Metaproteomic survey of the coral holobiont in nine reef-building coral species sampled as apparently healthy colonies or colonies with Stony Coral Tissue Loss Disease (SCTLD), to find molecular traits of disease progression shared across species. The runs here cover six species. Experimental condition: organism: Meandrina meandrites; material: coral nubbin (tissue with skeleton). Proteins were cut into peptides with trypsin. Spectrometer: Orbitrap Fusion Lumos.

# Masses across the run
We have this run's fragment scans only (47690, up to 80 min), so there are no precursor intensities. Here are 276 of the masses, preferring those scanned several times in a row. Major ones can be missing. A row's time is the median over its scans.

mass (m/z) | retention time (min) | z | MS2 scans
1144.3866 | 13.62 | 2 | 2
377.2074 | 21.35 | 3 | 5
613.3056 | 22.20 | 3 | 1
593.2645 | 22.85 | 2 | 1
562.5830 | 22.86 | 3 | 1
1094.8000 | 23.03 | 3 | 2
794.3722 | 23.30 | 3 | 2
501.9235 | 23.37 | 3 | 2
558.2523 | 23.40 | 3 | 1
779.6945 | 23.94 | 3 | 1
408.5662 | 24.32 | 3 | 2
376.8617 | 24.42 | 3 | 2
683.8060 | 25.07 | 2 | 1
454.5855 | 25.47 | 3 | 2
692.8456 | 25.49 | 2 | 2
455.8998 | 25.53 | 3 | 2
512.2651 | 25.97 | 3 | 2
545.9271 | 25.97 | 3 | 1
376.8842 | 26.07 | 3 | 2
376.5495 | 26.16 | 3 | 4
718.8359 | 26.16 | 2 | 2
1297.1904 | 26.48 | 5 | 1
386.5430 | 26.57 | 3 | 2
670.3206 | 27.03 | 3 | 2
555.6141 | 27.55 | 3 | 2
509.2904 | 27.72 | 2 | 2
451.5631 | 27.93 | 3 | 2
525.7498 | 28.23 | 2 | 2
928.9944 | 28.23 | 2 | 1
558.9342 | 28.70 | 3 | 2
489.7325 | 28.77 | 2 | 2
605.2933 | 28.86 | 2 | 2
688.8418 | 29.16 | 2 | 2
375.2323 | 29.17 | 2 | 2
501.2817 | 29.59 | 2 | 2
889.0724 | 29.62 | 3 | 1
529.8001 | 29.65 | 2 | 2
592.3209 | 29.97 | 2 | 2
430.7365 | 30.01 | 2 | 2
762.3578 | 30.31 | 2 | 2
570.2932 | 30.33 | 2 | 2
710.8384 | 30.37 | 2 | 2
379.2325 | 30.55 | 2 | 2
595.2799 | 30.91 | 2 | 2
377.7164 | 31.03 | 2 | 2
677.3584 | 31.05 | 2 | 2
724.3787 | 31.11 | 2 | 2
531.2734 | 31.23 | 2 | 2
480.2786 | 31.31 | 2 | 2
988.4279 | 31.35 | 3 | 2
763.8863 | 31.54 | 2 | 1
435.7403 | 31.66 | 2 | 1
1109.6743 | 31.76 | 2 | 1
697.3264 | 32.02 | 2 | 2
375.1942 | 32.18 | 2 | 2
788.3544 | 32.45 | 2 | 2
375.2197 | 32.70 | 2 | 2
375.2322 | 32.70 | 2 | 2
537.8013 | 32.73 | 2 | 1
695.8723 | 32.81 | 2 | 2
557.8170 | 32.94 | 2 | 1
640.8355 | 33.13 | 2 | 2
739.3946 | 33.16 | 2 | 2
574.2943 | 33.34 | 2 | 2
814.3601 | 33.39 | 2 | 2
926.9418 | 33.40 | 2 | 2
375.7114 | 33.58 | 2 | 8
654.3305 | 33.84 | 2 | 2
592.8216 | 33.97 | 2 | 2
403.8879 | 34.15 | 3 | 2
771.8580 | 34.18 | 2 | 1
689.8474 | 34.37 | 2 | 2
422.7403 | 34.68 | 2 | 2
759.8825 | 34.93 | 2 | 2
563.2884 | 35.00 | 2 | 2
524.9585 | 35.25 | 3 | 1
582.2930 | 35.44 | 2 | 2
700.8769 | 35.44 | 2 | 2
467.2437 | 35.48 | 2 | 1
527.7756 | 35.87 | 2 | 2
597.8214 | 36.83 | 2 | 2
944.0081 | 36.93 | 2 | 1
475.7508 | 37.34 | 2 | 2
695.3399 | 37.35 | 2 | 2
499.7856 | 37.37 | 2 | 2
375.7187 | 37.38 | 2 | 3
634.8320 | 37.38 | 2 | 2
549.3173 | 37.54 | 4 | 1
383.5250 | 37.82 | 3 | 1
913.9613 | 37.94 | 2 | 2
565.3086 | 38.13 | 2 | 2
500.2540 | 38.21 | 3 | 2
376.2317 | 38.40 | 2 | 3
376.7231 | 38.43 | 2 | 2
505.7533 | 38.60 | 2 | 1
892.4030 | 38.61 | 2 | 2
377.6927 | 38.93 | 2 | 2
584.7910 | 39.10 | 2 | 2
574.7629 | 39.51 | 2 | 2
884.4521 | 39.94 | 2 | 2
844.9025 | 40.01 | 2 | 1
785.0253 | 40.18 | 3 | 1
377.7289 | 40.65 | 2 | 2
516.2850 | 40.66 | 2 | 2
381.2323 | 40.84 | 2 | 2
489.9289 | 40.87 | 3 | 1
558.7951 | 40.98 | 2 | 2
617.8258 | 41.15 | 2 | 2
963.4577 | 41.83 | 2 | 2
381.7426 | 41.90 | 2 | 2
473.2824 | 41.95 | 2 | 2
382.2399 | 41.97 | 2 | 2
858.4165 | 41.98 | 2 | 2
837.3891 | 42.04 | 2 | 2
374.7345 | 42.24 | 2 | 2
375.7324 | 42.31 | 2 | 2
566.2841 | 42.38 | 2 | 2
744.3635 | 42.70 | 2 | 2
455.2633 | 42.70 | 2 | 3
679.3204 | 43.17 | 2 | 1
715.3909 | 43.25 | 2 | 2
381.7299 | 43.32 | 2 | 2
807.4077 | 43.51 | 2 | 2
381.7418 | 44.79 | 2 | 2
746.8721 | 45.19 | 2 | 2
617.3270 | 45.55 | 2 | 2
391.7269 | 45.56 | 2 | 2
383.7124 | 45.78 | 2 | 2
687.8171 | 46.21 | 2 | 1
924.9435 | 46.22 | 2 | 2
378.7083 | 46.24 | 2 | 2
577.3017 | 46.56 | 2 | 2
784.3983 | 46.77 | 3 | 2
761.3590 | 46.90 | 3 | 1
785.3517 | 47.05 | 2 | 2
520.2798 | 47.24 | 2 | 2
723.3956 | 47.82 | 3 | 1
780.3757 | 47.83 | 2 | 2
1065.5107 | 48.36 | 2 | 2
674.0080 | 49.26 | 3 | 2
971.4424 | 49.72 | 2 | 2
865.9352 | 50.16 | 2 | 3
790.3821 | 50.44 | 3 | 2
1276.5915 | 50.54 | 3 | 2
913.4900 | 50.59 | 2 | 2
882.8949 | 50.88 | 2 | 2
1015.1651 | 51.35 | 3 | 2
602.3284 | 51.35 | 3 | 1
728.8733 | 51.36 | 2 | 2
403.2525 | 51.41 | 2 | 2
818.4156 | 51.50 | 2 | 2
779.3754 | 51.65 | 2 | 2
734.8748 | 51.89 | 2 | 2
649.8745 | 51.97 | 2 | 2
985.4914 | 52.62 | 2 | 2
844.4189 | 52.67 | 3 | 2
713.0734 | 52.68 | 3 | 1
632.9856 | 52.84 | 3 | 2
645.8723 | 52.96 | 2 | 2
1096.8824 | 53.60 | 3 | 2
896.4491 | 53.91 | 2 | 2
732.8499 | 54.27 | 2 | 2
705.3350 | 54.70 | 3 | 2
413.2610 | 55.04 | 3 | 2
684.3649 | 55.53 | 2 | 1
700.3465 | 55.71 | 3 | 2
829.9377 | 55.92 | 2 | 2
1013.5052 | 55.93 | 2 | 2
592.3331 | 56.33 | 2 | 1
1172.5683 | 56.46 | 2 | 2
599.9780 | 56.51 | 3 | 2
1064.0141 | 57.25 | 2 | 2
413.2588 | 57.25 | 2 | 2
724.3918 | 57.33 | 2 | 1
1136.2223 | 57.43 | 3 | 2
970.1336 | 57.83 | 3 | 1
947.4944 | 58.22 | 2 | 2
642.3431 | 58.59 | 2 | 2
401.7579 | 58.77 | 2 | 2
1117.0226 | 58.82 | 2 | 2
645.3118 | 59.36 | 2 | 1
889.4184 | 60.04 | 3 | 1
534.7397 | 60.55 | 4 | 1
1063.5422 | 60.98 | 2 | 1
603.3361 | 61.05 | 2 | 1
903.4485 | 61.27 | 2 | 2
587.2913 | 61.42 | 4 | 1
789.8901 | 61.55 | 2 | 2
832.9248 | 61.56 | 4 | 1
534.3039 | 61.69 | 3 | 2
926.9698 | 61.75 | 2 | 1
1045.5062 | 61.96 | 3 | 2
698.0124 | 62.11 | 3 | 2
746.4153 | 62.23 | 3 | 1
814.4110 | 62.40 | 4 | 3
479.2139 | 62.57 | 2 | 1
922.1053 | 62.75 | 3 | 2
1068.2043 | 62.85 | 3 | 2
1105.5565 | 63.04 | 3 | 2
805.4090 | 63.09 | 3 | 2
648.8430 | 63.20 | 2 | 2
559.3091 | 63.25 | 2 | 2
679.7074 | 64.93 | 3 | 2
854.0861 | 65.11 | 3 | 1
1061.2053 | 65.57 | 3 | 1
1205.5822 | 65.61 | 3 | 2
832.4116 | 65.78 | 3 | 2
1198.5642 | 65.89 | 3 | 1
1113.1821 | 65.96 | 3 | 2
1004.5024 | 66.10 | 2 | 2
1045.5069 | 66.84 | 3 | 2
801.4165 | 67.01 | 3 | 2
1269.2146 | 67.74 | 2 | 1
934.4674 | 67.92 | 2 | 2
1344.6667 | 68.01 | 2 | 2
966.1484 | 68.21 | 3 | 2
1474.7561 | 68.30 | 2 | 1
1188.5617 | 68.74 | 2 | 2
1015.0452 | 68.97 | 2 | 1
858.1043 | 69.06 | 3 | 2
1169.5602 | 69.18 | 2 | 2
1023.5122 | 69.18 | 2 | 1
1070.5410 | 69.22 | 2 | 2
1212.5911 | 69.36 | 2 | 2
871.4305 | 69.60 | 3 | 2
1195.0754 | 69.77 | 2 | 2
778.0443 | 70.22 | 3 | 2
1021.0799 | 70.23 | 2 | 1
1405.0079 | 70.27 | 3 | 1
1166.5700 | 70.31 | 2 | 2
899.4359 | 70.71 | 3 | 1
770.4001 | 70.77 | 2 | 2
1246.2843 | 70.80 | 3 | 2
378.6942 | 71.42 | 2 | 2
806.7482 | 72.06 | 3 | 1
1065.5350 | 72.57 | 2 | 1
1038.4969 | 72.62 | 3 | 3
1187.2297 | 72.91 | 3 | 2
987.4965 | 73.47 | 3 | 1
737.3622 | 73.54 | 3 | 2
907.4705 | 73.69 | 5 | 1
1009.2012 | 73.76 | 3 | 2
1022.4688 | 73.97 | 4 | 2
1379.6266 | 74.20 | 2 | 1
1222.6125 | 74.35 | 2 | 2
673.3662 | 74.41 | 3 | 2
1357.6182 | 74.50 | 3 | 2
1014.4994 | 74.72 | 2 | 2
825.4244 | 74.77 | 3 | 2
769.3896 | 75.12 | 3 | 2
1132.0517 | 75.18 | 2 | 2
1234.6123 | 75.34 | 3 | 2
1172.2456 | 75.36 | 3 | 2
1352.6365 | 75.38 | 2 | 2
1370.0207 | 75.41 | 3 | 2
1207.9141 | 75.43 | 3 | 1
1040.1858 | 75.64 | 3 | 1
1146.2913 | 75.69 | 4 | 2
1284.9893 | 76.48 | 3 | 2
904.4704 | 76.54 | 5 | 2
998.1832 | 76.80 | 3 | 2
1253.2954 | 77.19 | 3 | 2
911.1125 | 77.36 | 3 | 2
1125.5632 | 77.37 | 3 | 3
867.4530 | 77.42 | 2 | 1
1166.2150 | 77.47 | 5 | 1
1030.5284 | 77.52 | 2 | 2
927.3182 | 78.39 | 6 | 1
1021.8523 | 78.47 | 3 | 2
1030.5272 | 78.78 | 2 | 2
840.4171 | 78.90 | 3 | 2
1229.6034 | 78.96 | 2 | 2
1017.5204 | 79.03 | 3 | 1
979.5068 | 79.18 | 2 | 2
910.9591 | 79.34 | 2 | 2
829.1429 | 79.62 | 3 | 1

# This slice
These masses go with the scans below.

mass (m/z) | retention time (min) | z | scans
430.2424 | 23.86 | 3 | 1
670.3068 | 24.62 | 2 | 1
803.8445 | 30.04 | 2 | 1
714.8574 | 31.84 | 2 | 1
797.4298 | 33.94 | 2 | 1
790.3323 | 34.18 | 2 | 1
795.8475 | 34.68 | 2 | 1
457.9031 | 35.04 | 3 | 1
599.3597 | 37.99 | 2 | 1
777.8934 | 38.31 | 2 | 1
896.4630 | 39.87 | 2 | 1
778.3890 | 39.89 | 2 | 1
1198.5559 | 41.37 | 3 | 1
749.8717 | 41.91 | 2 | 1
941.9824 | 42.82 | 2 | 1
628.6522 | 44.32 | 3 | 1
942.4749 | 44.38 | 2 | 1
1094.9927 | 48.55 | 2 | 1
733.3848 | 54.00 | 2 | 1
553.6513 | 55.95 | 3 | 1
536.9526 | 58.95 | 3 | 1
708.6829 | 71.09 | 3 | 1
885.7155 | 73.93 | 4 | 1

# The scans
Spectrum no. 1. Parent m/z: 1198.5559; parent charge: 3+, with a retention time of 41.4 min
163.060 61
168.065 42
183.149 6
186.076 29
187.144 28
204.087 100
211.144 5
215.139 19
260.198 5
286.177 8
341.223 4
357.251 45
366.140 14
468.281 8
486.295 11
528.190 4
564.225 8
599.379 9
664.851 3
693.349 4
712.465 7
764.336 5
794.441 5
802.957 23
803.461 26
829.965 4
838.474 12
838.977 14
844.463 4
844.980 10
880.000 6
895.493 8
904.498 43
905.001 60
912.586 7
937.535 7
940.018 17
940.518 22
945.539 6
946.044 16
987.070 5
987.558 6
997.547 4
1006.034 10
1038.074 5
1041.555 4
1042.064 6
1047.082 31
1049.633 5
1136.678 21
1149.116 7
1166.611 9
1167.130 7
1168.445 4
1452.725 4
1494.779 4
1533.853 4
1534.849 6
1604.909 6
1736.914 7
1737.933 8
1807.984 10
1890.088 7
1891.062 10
Suggested sequence: TIAPGSN[Glycan:HexNAc2Hex8]VSHTIILEPLK as its M+1 isotope
Confidence: 0.90
Peaks accounted for:
HexNAc-2H2O oxonium: 168.065
int(PL-CO): 183.149
HexNAc-H2O oxonium: 186.076
a(2): 187.144
HexNAc oxonium: 204.087
int(PL): 211.144
b(2): 215.139
y(2): 260.198
b(3): 286.177
y(3): 357.251
HexHexNAc oxonium: 366.140
y(4)-H2O: 468.281
y(4): 486.295
Hex2HexNAc oxonium: 528.190
y(5): 599.379
y(6): 712.465
y(15)-NH3 2+: 794.441
y(15) 2+: 802.957
y(15) 2+ isotope: 803.461
y(16)-NH3 2+: 829.965
y(16) 2+: 838.474
y(16) 2+ isotope: 838.977
Y0 2+: 945.539
Y0 2+ isotope: 946.044
Y1 2+: 1047.082
y(15): 1604.909
Y0: 1890.088

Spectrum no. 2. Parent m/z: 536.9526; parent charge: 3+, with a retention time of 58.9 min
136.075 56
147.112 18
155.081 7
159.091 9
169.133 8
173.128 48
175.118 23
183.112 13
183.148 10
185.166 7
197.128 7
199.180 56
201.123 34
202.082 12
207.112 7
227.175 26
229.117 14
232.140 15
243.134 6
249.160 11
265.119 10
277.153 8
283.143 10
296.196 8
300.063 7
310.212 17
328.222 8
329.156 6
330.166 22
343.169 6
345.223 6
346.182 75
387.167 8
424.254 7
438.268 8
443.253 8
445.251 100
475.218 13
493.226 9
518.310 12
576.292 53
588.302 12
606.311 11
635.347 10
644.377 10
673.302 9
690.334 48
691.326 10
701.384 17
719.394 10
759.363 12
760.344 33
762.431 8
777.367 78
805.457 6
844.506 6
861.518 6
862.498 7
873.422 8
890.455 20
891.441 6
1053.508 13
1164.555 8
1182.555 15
Suggested sequence: LLTVEYLSNMVNGR
Confidence: 0.99
Peaks accounted for:
Y immonium: 136.075
int(TV-CO): 173.128
y(1): 175.118
int(TV-H2O): 183.112
a(2): 199.180
int(TV): 201.123
int(SN): 202.082
b(2): 227.175
int(VE): 229.117
y(2): 232.140
int(YL-CO): 249.160
int(YL): 277.153
b(3)-H2O: 310.212
b(3): 328.222
y(3)-NH3: 329.156
int(TVE): 330.166
y(3): 346.182
y(4): 445.251
int(TVEY): 493.226
y(5): 576.292
y(6)-NH3: 673.302
y(6): 690.334
b(6)-H2O: 701.384
b(6): 719.394
y(7)-NH3: 760.344
y(7): 777.367
y(8)-NH3: 873.422
y(8): 890.455
y(9): 1053.508
y(10): 1182.555

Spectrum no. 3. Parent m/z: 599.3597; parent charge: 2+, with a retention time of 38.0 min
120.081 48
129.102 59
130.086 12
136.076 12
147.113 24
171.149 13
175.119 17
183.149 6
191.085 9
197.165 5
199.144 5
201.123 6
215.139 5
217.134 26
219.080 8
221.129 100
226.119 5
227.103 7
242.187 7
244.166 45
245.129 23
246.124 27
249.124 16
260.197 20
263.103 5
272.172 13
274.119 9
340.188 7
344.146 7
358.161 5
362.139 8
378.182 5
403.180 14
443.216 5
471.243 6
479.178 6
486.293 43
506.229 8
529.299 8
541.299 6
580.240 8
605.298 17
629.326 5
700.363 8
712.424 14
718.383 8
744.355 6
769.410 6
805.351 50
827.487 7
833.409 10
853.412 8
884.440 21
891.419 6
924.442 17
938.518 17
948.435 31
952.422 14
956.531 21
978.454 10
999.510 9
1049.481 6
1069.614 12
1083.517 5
Suggested sequence: KLEPHPHVIK
Confidence: 0.80
Not ruled out: KLFRETYLK, 0.05
Another sequence also explains some of the peaks.
Fragments explained for the first candidate:
y(1)-H2O: 129.102
y(1)-NH3: 130.086
y(1): 147.113
b(2): 242.187
y(2): 260.197
y(7): 827.487
b(8): 938.518
y(8): 956.531
y(9): 1069.614

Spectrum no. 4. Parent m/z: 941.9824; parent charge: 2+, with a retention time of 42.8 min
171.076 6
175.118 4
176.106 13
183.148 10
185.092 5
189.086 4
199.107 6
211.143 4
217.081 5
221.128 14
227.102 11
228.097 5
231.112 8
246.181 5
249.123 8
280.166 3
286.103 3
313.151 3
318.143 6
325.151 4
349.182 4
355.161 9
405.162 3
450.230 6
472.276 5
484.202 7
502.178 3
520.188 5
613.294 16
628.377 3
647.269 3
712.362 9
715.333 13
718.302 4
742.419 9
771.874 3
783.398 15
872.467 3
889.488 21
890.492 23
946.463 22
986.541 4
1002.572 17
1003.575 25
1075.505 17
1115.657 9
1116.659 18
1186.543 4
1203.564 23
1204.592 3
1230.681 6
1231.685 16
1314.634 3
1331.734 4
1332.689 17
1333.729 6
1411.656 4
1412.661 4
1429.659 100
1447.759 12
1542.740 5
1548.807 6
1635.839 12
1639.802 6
Suggested sequence: FTSTDTDIIFNRPEVK
Confidence: 0.99
Peaks accounted for:
a(2): 221.128
b(2)-H2O: 231.112
y(2): 246.181
b(2): 249.123
b(3)-H2O: 318.143
y(4): 472.276
y(5): 628.377
y(6): 742.419
y(7)-NH3: 872.467
y(7): 889.488
y(7) isotope: 890.492
y(8): 1002.572
y(9): 1115.657
y(10): 1230.681
y(11): 1331.734

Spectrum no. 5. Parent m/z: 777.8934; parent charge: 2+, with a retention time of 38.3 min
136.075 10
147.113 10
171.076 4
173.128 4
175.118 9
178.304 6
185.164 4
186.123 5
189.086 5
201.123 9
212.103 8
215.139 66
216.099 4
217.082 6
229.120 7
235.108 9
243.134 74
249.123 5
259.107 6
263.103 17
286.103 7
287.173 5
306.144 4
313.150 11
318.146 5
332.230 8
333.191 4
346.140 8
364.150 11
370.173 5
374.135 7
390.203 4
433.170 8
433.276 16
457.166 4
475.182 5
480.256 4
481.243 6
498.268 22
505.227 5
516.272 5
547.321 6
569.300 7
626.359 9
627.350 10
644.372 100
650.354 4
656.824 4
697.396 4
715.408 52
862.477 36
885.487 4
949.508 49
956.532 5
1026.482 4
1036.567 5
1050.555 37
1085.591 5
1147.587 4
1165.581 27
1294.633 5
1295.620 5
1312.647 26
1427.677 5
Suggested sequence: LEFDTSFAPNTGKK
Confidence: 0.99
Peaks accounted for:
y(1): 147.113
int(TS-H2O): 171.076
int(GK): 186.123
int(TS): 189.086
int(PN): 212.103
a(2): 215.139
int(NT): 216.099
int(DT): 217.082
int(SF): 235.108
b(2): 243.134
int(FD): 263.103
int(TGK): 287.173
int(SFA): 306.144
int(PNT): 313.150
y(3): 332.230
int(FDT-H2O): 346.140
int(FDT): 364.150
int(PNTG): 370.173
b(3): 390.203
y(4): 433.276
int(PNTGK): 498.268
b(4): 505.227
y(5): 547.321
y(6)-H2O: 626.359
y(6)-NH3: 627.350
y(6): 644.372
y(12) 2+: 656.824
y(7)-H2O: 697.396
y(7): 715.408
y(8): 862.477
y(9): 949.508
y(10): 1050.555
y(11): 1165.581
y(12)-H2O: 1294.633
y(12)-NH3: 1295.620
y(12): 1312.647

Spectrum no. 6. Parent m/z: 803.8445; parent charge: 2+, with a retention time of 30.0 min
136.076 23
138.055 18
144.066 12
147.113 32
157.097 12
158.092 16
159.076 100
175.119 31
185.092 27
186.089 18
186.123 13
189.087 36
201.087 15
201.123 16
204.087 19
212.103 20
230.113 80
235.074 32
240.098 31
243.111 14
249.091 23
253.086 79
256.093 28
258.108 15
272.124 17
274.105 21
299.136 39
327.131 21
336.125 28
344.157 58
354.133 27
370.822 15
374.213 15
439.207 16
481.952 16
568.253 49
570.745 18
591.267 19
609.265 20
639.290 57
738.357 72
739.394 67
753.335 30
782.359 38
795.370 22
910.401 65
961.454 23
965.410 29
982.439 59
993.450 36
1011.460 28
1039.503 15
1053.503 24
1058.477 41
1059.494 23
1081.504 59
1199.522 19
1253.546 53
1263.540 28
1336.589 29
Suggested sequence: TGANPGFHEAVGDTM[Oxidation]S
Confidence: 0.99
Peaks accounted for:
int(VG): 157.097
int(AN-CO): 158.092
b(2): 159.076
int(AN): 186.089
y(2)-CH4SO: 189.087
int(EA): 201.087
b(3)-H2O: 212.103
b(3): 230.113
y(2)-H2O: 235.074
int(GAN): 243.111
int(TM[Oxidation]): 249.091
y(2): 253.086
int(GDT-H2O): 256.093
int(VGD): 272.124
int(GDT): 274.105
b(4)-NH3: 327.131
y(3)-H2O: 336.125
b(4): 344.157
y(3): 354.133
int(PGFH): 439.207
int(PGFHE): 568.253
int(PGFHEA): 639.290
b(8): 782.359
b(10)-NH3: 965.410
b(10): 982.439
b(11): 1081.504
b(13): 1253.546
y(12): 1263.540
b(14)-H2O: 1336.589

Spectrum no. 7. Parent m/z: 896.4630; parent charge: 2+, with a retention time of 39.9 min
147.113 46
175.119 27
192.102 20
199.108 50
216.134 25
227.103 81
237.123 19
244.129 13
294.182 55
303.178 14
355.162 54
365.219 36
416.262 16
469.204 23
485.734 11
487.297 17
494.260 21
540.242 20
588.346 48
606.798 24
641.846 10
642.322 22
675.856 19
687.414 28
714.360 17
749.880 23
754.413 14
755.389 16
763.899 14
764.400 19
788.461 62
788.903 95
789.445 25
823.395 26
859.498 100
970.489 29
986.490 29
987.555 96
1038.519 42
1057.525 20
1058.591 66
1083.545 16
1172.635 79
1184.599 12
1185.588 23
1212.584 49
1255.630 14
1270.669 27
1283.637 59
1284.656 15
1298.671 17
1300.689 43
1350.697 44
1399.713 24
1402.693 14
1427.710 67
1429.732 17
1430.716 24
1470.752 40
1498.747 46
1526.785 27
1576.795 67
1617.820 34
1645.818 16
Suggested sequence: unassigned

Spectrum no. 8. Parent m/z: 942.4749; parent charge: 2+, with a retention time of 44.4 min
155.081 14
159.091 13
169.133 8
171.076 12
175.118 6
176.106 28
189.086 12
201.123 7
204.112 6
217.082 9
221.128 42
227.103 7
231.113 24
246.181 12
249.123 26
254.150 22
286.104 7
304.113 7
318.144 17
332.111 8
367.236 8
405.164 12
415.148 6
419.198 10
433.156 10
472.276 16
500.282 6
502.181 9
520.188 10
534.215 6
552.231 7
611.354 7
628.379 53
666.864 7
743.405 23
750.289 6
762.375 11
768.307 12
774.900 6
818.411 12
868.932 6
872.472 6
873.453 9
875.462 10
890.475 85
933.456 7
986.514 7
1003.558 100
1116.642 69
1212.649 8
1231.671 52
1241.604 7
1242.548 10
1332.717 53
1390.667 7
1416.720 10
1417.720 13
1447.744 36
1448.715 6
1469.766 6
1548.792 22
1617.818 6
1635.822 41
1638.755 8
Compared with scan 4, the neutral mass is about 0.99 Da heavier. Shared peaks include scan 4's b(2), y(2), y(4) and y(5). Shifted by that mass: scan 4's y(6) to 743.405, y(7) to 890.475, y(8) to 1003.558, y(9) to 1116.642, y(10) to 1231.671.
Suggested sequence: FTSTDTDIIFN[Deamidated]RPEVK
Confidence: 0.99
Peaks accounted for:
int(TS-H2O): 171.076
int(TS): 189.086
int(TD): 217.082
a(2): 221.128
int(PE): 227.103
b(2)-H2O: 231.113
y(2): 246.181
b(2): 249.123
int(STD-H2O): 286.104
int(STD): 304.113
b(3)-H2O: 318.144
int(DTD): 332.111
int(TSTD): 405.164
int(TDTD): 433.156
y(4): 472.276
b(5)-H2O: 534.215
b(5): 552.231
y(5)-NH3: 611.354
y(5): 628.379
y(11) 2+: 666.864
y(6): 743.405
b(7)-H2O: 750.289
b(7): 768.307
y(13) 2+: 774.900
y(14) 2+: 818.411
y(15) 2+: 868.932
y(7)-H2O: 872.472
y(7)-NH3: 873.453
y(7): 890.475
y(8): 1003.558
y(9): 1116.642
y(10): 1231.671
y(11): 1332.717
y(12): 1447.744
y(13): 1548.792
y(14)-H2O: 1617.818
y(14): 1635.822
b(14): 1638.755

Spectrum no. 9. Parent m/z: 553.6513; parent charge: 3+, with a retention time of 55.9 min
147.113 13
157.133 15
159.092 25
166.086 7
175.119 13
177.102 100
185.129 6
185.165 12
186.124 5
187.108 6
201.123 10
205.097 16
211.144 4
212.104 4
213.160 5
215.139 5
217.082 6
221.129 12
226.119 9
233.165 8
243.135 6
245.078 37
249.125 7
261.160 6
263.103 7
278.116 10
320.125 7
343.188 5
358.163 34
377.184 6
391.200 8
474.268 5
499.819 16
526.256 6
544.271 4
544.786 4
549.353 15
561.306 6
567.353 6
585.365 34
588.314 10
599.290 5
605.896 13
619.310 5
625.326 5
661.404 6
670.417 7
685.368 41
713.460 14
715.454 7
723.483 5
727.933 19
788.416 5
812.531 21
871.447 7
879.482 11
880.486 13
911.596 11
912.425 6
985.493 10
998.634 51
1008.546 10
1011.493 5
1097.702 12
Suggested sequence: GFDELVSVVKPIVEK
Confidence: 0.99
Peaks accounted for:
y(1): 147.113
a(2): 177.102
int(LV-CO): 185.165
int(VS): 187.108
b(2): 205.097
int(PI): 211.144
int(LV): 213.160
int(EL-CO): 215.139
int(DE-CO): 217.082
int(EL): 243.135
int(DE): 245.078
int(FD): 263.103
b(3): 320.125
int(DEL): 358.163
y(9) 2+: 499.819
y(10) 2+: 549.353
y(5)-H2O: 567.353
y(5): 585.365
y(11) 2+: 605.896
y(12)-H2O 2+: 661.404
y(12) 2+: 670.417
y(6): 713.460
y(13) 2+: 727.933
y(7): 812.531
y(8): 911.596
y(9): 998.634
y(10): 1097.702

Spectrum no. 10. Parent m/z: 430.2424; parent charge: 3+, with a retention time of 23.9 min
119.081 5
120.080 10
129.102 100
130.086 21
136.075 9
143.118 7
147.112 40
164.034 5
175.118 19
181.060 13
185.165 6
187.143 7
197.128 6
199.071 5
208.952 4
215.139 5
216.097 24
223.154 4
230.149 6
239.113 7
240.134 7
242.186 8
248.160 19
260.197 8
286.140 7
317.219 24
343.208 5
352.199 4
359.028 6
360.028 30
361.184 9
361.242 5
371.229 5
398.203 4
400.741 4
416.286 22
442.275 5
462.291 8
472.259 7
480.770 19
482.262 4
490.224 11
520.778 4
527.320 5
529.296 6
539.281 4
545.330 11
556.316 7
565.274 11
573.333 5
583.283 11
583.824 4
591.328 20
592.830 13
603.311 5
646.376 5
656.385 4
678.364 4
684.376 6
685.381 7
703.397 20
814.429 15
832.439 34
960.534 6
Suggested sequence: SQIKEGTEVGLK
Confidence: 0.99
Peaks accounted for:
y(1)-H2O: 129.102
y(1)-NH3: 130.086
y(1): 147.112
b(2)-NH3: 199.071
b(2): 216.097
y(2)-H2O: 242.186
y(2): 260.197
int(EVG): 286.140
y(3): 317.219
y(7) 2+: 352.199
int(IKE): 371.229
y(4): 416.286
y(9)-NH3 2+: 472.259
y(9) 2+: 480.770
y(5)-H2O: 527.320
y(5): 545.330
y(11)-NH3 2+: 592.830
y(6): 646.376
y(7)-H2O: 685.381
y(7): 703.397
y(8)-H2O: 814.429
y(8): 832.439
y(9): 960.534

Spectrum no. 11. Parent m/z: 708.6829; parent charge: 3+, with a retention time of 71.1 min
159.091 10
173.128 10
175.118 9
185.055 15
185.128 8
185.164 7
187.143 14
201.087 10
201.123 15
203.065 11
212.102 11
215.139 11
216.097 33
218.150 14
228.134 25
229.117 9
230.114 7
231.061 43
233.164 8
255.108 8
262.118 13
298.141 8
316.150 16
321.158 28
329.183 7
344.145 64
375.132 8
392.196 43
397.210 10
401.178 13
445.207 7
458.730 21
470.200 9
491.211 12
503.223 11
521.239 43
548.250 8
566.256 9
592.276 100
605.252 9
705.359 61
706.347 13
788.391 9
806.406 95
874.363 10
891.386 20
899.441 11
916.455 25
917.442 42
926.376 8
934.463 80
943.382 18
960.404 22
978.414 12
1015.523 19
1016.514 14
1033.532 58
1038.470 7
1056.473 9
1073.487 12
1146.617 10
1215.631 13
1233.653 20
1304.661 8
Suggested sequence: DDLFNTNASIVQTLAEACAK
Confidence: 0.99
Peaks accounted for:
int(LA): 185.128
int(TL-CO): 187.143
int(AE): 201.087
y(2)-NH3: 201.123
a(2): 203.065
int(QT-H2O): 212.102
int(TL): 215.139
int(NT): 216.097
y(2): 218.150
int(VQ): 228.134
int(DL): 229.117
int(QT): 230.114
b(2): 231.061
int(FN): 262.118
a(3): 316.150
y(3): 321.158
int(VQT): 329.183
b(3): 344.145
int(AEAC): 375.132
y(4): 392.196
int(NTNA): 401.178
y(9)-H2O 2+: 458.730
b(4): 491.211
y(5)-H2O: 503.223
y(5): 521.239
y(6): 592.276
b(5): 605.252
y(7): 705.359
y(8)-H2O: 788.391
y(8): 806.406
b(8)-NH3: 874.363
b(8): 891.386
y(9)-H2O: 916.455
y(9)-NH3: 917.442
y(9): 934.463
b(9)-H2O: 960.404
b(9): 978.414
y(10)-H2O: 1015.523
y(10)-NH3: 1016.514
y(10): 1033.532
b(10)-H2O: 1073.487
y(11): 1146.617
y(12)-H2O: 1215.631
y(12): 1233.653

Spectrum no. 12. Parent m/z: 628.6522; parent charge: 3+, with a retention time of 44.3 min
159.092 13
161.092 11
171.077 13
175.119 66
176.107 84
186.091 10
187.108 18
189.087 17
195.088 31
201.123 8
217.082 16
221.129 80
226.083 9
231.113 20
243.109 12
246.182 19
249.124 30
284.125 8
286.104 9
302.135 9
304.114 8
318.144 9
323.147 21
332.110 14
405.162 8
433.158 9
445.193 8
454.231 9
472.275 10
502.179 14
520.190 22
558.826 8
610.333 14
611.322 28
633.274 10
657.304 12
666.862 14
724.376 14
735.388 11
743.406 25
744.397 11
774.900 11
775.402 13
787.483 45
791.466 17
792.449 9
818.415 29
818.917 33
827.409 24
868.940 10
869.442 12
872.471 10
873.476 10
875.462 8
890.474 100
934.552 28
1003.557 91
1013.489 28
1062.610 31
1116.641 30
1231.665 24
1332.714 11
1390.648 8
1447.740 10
The same neutral mass as scan 8, at another charge and at about the same time. Recurring here: scan 8's y(9), y(10), y(11), y(11) 2+, y(12), y(13) 2+, y(14) 2+ and y(15) 2+.
Suggested sequence: FTSTDTDIIFN[Deamidated]RPEVK
Confidence: 0.99
Peaks accounted for:
int(TS-CO): 161.092
int(TS-H2O): 171.077
int(TS): 189.087
int(TD): 217.082
a(2): 221.129
b(2)-H2O: 231.113
y(2): 246.182
b(2): 249.124
int(STD-H2O): 286.104
int(STD): 304.114
b(3)-H2O: 318.144
int(DTD): 332.110
int(TSTD): 405.162
int(TDTD): 433.158
int(DTDI): 445.193
y(4): 472.275
y(9) 2+: 558.826
y(11) 2+: 666.862
y(12) 2+: 724.376
y(6): 743.406
y(13) 2+: 774.900
y(13) 2+ isotope: 775.402
y(14) 2+: 818.415
y(14) 2+ isotope: 818.917
y(15) 2+: 868.940
y(15) 2+ isotope: 869.442
y(7)-H2O: 872.471
y(7)-H2O isotope: 873.476
y(7): 890.474
y(8): 1003.557
y(9): 1116.641
y(10): 1231.665
y(11): 1332.714
y(12): 1447.740

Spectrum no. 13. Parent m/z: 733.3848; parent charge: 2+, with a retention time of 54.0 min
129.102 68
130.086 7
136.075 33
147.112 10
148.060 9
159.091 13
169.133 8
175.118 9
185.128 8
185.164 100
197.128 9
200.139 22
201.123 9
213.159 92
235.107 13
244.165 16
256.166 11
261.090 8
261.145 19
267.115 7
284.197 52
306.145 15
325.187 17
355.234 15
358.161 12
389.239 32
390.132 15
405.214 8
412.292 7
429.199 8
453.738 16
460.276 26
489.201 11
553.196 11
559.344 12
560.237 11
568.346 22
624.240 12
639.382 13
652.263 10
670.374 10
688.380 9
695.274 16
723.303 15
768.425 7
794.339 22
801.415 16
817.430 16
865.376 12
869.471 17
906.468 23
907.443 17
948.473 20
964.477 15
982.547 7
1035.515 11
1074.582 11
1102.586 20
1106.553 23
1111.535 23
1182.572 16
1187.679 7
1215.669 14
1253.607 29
Suggested sequence: VLAAYMEEVAKIE
Confidence: 0.99
Peaks accounted for:
Y immonium: 136.075
y(1): 148.060
int(LA): 185.128
a(2): 185.164
int(AK): 200.139
b(2): 213.159
int(AY): 235.107
int(LAA): 256.166
int(ME): 261.090
y(2): 261.145
b(3): 284.197
int(AAY): 306.145
b(4): 355.234
int(EEV): 358.161
y(3): 389.239
int(MEE): 390.132
int(VAKI): 412.292
int(EEVA): 429.199
y(4): 460.276
int(MEEV): 489.201
int(YMEE): 553.196
y(5): 559.344
y(6)-H2O: 670.374
y(6): 688.380
y(7): 817.430
y(8): 948.473
y(9): 1111.535
y(10): 1182.572
y(11): 1253.607

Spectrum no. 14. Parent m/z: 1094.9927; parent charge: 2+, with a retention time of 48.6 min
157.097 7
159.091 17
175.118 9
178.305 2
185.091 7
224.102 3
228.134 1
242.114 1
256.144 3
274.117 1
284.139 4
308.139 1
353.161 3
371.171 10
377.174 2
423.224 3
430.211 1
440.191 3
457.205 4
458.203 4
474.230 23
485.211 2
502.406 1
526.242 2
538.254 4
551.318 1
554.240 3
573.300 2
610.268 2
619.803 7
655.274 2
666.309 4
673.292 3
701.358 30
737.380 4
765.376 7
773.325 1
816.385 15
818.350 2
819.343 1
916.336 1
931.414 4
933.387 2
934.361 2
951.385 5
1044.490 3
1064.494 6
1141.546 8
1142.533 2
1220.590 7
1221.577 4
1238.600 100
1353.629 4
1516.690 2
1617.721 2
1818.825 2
Suggested sequence: not identified

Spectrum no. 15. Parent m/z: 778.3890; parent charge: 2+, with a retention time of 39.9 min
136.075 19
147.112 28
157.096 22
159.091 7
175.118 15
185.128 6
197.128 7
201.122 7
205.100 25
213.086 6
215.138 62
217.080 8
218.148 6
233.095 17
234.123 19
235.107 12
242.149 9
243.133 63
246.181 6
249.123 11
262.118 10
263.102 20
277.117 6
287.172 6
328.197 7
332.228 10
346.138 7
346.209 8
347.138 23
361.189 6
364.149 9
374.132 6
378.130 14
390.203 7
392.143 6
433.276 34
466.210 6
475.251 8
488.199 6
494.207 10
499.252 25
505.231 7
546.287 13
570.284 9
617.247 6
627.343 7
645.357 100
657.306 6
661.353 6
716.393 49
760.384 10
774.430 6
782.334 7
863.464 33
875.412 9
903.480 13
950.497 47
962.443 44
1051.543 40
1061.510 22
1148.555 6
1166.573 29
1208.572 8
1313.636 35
Compared with scan 5, the neutral mass is about 0.99 Da heavier. The peaks in common include that scan's b(2), b(3), b(4), y(1), y(3) and y(4). Shifted by that mass: that scan's y(6) to 645.357, y(7) to 716.393, y(8) to 863.464, y(9) to 950.497, y(10) to 1051.543.
Suggested sequence: LEFDTSFAPN[Deamidated]TGKK
Confidence: 0.98
Peaks accounted for:
y(1): 147.112
int(PN[Deamidated]): 213.086
a(2): 215.138
int(DT): 217.080
int(SF): 235.107
b(2): 243.133
int(EF-CO): 249.123
int(FD): 263.102
int(EF): 277.117
int(TGK): 287.172
y(3): 332.228
int(FDT-H2O): 346.138
int(FDT): 364.149
int(EFD-H2O): 374.132
b(3): 390.203
int(EFD): 392.143
y(4): 433.276
int(PN[Deamidated]TGK): 499.252
b(4): 505.231
y(6)-H2O: 627.343
y(6): 645.357
y(7): 716.393
y(8): 863.464
y(9): 950.497
y(10): 1051.543
y(11)-H2O: 1148.555
y(11): 1166.573
y(12): 1313.636

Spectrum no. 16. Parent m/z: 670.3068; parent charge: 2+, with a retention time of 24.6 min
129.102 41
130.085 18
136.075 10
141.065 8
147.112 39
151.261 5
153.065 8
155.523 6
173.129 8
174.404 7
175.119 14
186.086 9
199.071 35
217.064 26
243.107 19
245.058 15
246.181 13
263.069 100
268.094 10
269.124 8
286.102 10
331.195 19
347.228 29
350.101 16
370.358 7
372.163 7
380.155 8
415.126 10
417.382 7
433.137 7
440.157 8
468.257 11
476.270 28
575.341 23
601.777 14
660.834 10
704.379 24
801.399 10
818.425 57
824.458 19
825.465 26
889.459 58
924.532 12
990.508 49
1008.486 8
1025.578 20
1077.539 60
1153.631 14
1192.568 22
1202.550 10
Suggested sequence: M[Oxidation]DSTANEVE[Methyl]SVK
Confidence: 0.40
Peaks accounted for:
y(1)-H2O: 129.102
y(1)-NH3: 130.085
y(1): 147.112
int(AN): 186.086
b(2)-CH4SO: 199.071
b(2)-H2O: 245.058
y(2): 246.181
b(2): 263.069
b(3)-CH4SO: 286.102
b(3): 350.101
b(4)-H2O: 433.137
y(4): 476.270
y(5): 575.341
y(6): 704.379
y(7)-NH3: 801.399
y(7): 818.425
y(8): 889.459
y(9): 990.508
y(10): 1077.539
y(11): 1192.568

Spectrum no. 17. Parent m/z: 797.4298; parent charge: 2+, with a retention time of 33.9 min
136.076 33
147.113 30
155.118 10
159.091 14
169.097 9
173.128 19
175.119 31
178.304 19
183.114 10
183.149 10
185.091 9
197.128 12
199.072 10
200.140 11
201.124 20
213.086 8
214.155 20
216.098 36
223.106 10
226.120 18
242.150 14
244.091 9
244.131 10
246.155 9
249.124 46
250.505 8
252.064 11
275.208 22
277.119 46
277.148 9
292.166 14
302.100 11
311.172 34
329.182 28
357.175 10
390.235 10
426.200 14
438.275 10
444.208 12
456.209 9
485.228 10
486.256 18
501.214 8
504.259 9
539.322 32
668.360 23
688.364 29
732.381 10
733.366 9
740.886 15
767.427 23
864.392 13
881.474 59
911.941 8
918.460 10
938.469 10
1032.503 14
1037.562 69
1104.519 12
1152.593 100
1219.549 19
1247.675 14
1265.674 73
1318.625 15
Suggested sequence: none found

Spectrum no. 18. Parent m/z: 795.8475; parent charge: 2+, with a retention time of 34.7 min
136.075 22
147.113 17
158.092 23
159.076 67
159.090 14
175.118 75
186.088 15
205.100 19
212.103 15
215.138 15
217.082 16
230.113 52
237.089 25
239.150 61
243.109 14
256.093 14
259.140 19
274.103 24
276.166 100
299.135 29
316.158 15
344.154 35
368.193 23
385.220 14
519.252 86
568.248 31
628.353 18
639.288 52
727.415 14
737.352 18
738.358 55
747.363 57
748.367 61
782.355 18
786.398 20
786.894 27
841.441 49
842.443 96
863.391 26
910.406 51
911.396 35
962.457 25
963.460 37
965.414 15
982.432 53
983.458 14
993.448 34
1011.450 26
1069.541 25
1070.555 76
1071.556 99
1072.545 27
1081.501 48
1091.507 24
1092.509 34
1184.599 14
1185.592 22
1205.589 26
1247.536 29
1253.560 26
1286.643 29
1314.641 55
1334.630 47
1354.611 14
Against scan 6, the neutral mass is about 15.99 Da lighter. Recurring here: scan 6's b(2), b(3), b(4), b(8), b(10), b(11) and b(13). Moved by the same mass: that scan's y(2) to 237.089, y(12) to 1247.536.
Suggested sequence: TGANPGFHEAVGDTMS
Confidence: 0.99
Peaks accounted for:
b(2): 159.076
b(3)-H2O: 212.103
b(3): 230.113
y(2): 237.089
a(4): 316.158
b(4): 344.154
b(8): 782.355
b(9): 911.396
b(10)-NH3: 965.414
b(10): 982.432
b(11): 1081.501
y(12): 1247.536
b(13): 1253.560

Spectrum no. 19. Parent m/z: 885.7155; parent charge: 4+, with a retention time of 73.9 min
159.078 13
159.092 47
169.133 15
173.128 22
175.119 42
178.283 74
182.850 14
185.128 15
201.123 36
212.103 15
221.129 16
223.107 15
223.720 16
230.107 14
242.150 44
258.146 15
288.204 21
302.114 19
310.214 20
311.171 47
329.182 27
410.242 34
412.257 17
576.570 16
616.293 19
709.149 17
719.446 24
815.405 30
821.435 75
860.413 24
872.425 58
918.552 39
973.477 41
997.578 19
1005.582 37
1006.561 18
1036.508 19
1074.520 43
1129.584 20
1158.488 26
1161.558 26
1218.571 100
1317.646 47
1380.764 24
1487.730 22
Suggested sequence: IQSVPLVIGQFLEAVDQNTGIVGSTTGSNYYIR
Confidence: 0.90
Peaks accounted for:
int(TG): 159.078
y(1): 175.119
b(2): 242.150
y(2): 288.204
int(VPL): 310.214
b(3)-H2O: 311.171
b(3): 329.182
b(4)-H2O: 410.242
b(7)-H2O: 719.446
y(6): 815.405
y(7): 872.425
y(8): 973.477
y(9): 1074.520
y(10): 1161.558
y(11): 1218.571
y(12): 1317.646

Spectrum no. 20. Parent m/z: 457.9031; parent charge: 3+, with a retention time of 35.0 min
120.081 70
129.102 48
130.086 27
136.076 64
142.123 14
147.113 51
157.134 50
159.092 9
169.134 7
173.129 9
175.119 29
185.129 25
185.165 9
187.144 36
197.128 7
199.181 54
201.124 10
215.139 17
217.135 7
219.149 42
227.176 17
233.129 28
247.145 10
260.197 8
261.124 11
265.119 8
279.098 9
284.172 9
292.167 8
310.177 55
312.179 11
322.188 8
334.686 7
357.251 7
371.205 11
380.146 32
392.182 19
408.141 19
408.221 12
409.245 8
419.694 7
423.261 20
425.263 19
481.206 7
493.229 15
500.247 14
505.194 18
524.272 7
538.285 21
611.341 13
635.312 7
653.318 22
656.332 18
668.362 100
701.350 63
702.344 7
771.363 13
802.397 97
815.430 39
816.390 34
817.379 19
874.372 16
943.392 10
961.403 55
Suggested sequence: LIALSCDGVESHK
Confidence: 0.99
Peaks accounted for:
y(1)-H2O: 129.102
y(1)-NH3: 130.086
y(1): 147.113
a(2): 199.181
b(2): 227.176
y(2): 284.172
y(3): 371.205
y(9) 2+: 481.206
y(4): 500.247
y(6): 656.332
y(7): 771.363
y(8): 874.372
y(9)-H2O: 943.392
y(9): 961.403

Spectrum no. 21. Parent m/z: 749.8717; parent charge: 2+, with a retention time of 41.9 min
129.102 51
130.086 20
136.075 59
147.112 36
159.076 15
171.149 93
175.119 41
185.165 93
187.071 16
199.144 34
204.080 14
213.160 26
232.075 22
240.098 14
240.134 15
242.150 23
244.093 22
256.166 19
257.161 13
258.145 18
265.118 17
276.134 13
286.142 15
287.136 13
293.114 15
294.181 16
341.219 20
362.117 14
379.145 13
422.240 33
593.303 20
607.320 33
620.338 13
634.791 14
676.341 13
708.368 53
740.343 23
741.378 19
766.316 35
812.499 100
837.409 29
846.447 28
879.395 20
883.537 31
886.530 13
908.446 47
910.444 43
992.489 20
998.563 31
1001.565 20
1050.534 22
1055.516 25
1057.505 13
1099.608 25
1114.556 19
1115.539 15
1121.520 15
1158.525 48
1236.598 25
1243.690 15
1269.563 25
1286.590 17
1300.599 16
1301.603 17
Suggested sequence: VIQCFAETGQFQK
Confidence: 0.99
Peaks accounted for:
y(1)-H2O: 129.102
y(1)-NH3: 130.086
y(1): 147.112
a(2): 185.165
b(2): 213.160
y(2)-H2O: 257.161
y(2)-NH3: 258.145
int(TGQ): 287.136
b(3): 341.219
int(QCF): 379.145
y(3): 422.240
y(5): 607.320
y(11)-H2O 2+: 634.791
y(6): 708.368
y(7): 837.409
y(8): 908.446
y(9): 1055.516
y(10): 1158.525
y(11)-NH3: 1269.563
y(11): 1286.590

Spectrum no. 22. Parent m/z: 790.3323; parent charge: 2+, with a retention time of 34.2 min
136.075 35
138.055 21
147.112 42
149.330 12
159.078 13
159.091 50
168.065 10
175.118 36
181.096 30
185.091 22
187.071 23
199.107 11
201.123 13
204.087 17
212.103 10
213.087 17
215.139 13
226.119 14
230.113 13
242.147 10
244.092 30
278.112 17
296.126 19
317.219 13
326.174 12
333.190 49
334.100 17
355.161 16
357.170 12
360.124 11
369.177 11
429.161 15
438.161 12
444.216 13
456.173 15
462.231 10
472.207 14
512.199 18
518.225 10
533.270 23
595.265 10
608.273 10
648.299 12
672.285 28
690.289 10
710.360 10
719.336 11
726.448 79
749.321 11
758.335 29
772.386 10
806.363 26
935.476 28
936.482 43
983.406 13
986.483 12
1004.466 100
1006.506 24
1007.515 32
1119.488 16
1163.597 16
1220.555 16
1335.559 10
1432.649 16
Suggested sequence: M[Oxidation]PDTDPTASDAEWK
Confidence: 0.98
Peaks accounted for:
y(1): 147.112
W immonium: 159.091
b(2)-CH4SO: 181.096
y(2): 333.190
b(3): 360.124
int(PDTD): 429.161
y(3)-H2O: 444.216
y(3): 462.231
b(5)-CH4SO: 512.199
y(4): 533.270
y(5): 648.299
parent-CH4SO 2+: 758.335
y(7): 806.363
y(9): 1004.466
y(10): 1119.488
y(11): 1220.555
y(12): 1335.559

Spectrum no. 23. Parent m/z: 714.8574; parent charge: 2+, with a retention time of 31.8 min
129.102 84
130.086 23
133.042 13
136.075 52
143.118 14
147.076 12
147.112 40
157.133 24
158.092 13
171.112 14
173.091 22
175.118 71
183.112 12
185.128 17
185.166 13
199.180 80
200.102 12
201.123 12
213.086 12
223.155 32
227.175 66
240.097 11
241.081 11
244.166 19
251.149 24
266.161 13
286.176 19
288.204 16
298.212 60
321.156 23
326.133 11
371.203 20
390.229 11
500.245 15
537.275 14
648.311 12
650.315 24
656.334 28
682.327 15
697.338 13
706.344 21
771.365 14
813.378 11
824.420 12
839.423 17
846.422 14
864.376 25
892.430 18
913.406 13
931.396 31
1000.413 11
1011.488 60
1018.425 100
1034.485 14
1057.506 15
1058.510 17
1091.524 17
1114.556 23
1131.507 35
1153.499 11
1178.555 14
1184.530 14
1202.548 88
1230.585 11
Compared with scan 20, the neutral mass is about 57.01 Da heavier. Recurring here: scan 20's b(2), y(1), y(3), y(4), y(6) and y(7). Moved by the same mass: scan 20's y(8) to 931.396, y(9) to 1018.425.
Suggested sequence: LIALSC[Carbamidomethyl]DGVESHK
Confidence: 0.90
Peaks accounted for:
y(1)-H2O: 129.102
y(1)-NH3: 130.086
C(cam) immonium: 133.042
y(1): 147.112
int(IA-CO): 157.133
int(LS-H2O): 183.112
int(IA): 185.128
a(2): 199.180
int(LS): 201.123
b(2): 227.175
y(2)-H2O: 266.161
b(3): 298.212
y(3): 371.203
y(4): 500.245
y(6): 656.334
parent-NH3 2+: 706.344
y(7): 771.365
y(8): 931.396
y(9)-H2O: 1000.413
y(9): 1018.425
b(10): 1058.510
y(10): 1131.507
y(11)-H2O: 1184.530
y(11): 1202.548

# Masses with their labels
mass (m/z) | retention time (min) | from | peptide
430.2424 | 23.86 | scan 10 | SQIKEGTEVGLK
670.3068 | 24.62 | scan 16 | M[Oxidation]DSTANEVE[Methyl]SVK (only a guess)
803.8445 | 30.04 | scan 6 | TGANPGFHEAVGDTM[Oxidation]S
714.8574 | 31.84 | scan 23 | LIALSC[Carbamidomethyl]DGVESHK
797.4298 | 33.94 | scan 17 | unlabelled
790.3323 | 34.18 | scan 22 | M[Oxidation]PDTDPTASDAEWK
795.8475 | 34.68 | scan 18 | TGANPGFHEAVGDTMS
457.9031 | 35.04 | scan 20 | LIALSCDGVESHK
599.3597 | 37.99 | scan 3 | KLEPHPHVIK (uncertain)
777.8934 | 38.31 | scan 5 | LEFDTSFAPNTGKK
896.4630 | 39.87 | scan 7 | unlabelled
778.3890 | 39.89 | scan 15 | LEFDTSFAPN[Deamidated]TGKK
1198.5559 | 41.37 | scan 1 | TIAPGSN[Glycan:HexNAc2Hex8]VSHTIILEPLK as its M+1 isotope
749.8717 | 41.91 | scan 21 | VIQCFAETGQFQK
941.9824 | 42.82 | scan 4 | FTSTDTDIIFNRPEVK
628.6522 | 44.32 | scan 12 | FTSTDTDIIFN[Deamidated]RPEVK
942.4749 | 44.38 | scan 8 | FTSTDTDIIFN[Deamidated]RPEVK
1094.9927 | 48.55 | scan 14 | unlabelled
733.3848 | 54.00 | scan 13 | VLAAYMEEVAKIE
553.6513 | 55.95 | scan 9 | GFDELVSVVKPIVEK
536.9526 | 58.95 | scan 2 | LLTVEYLSNMVNGR
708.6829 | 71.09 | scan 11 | DDLFNTNASIVQTLAEACAK
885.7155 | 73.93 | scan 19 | IQSVPLVIGQFLEAVDQNTGIVGSTTGSNYYIR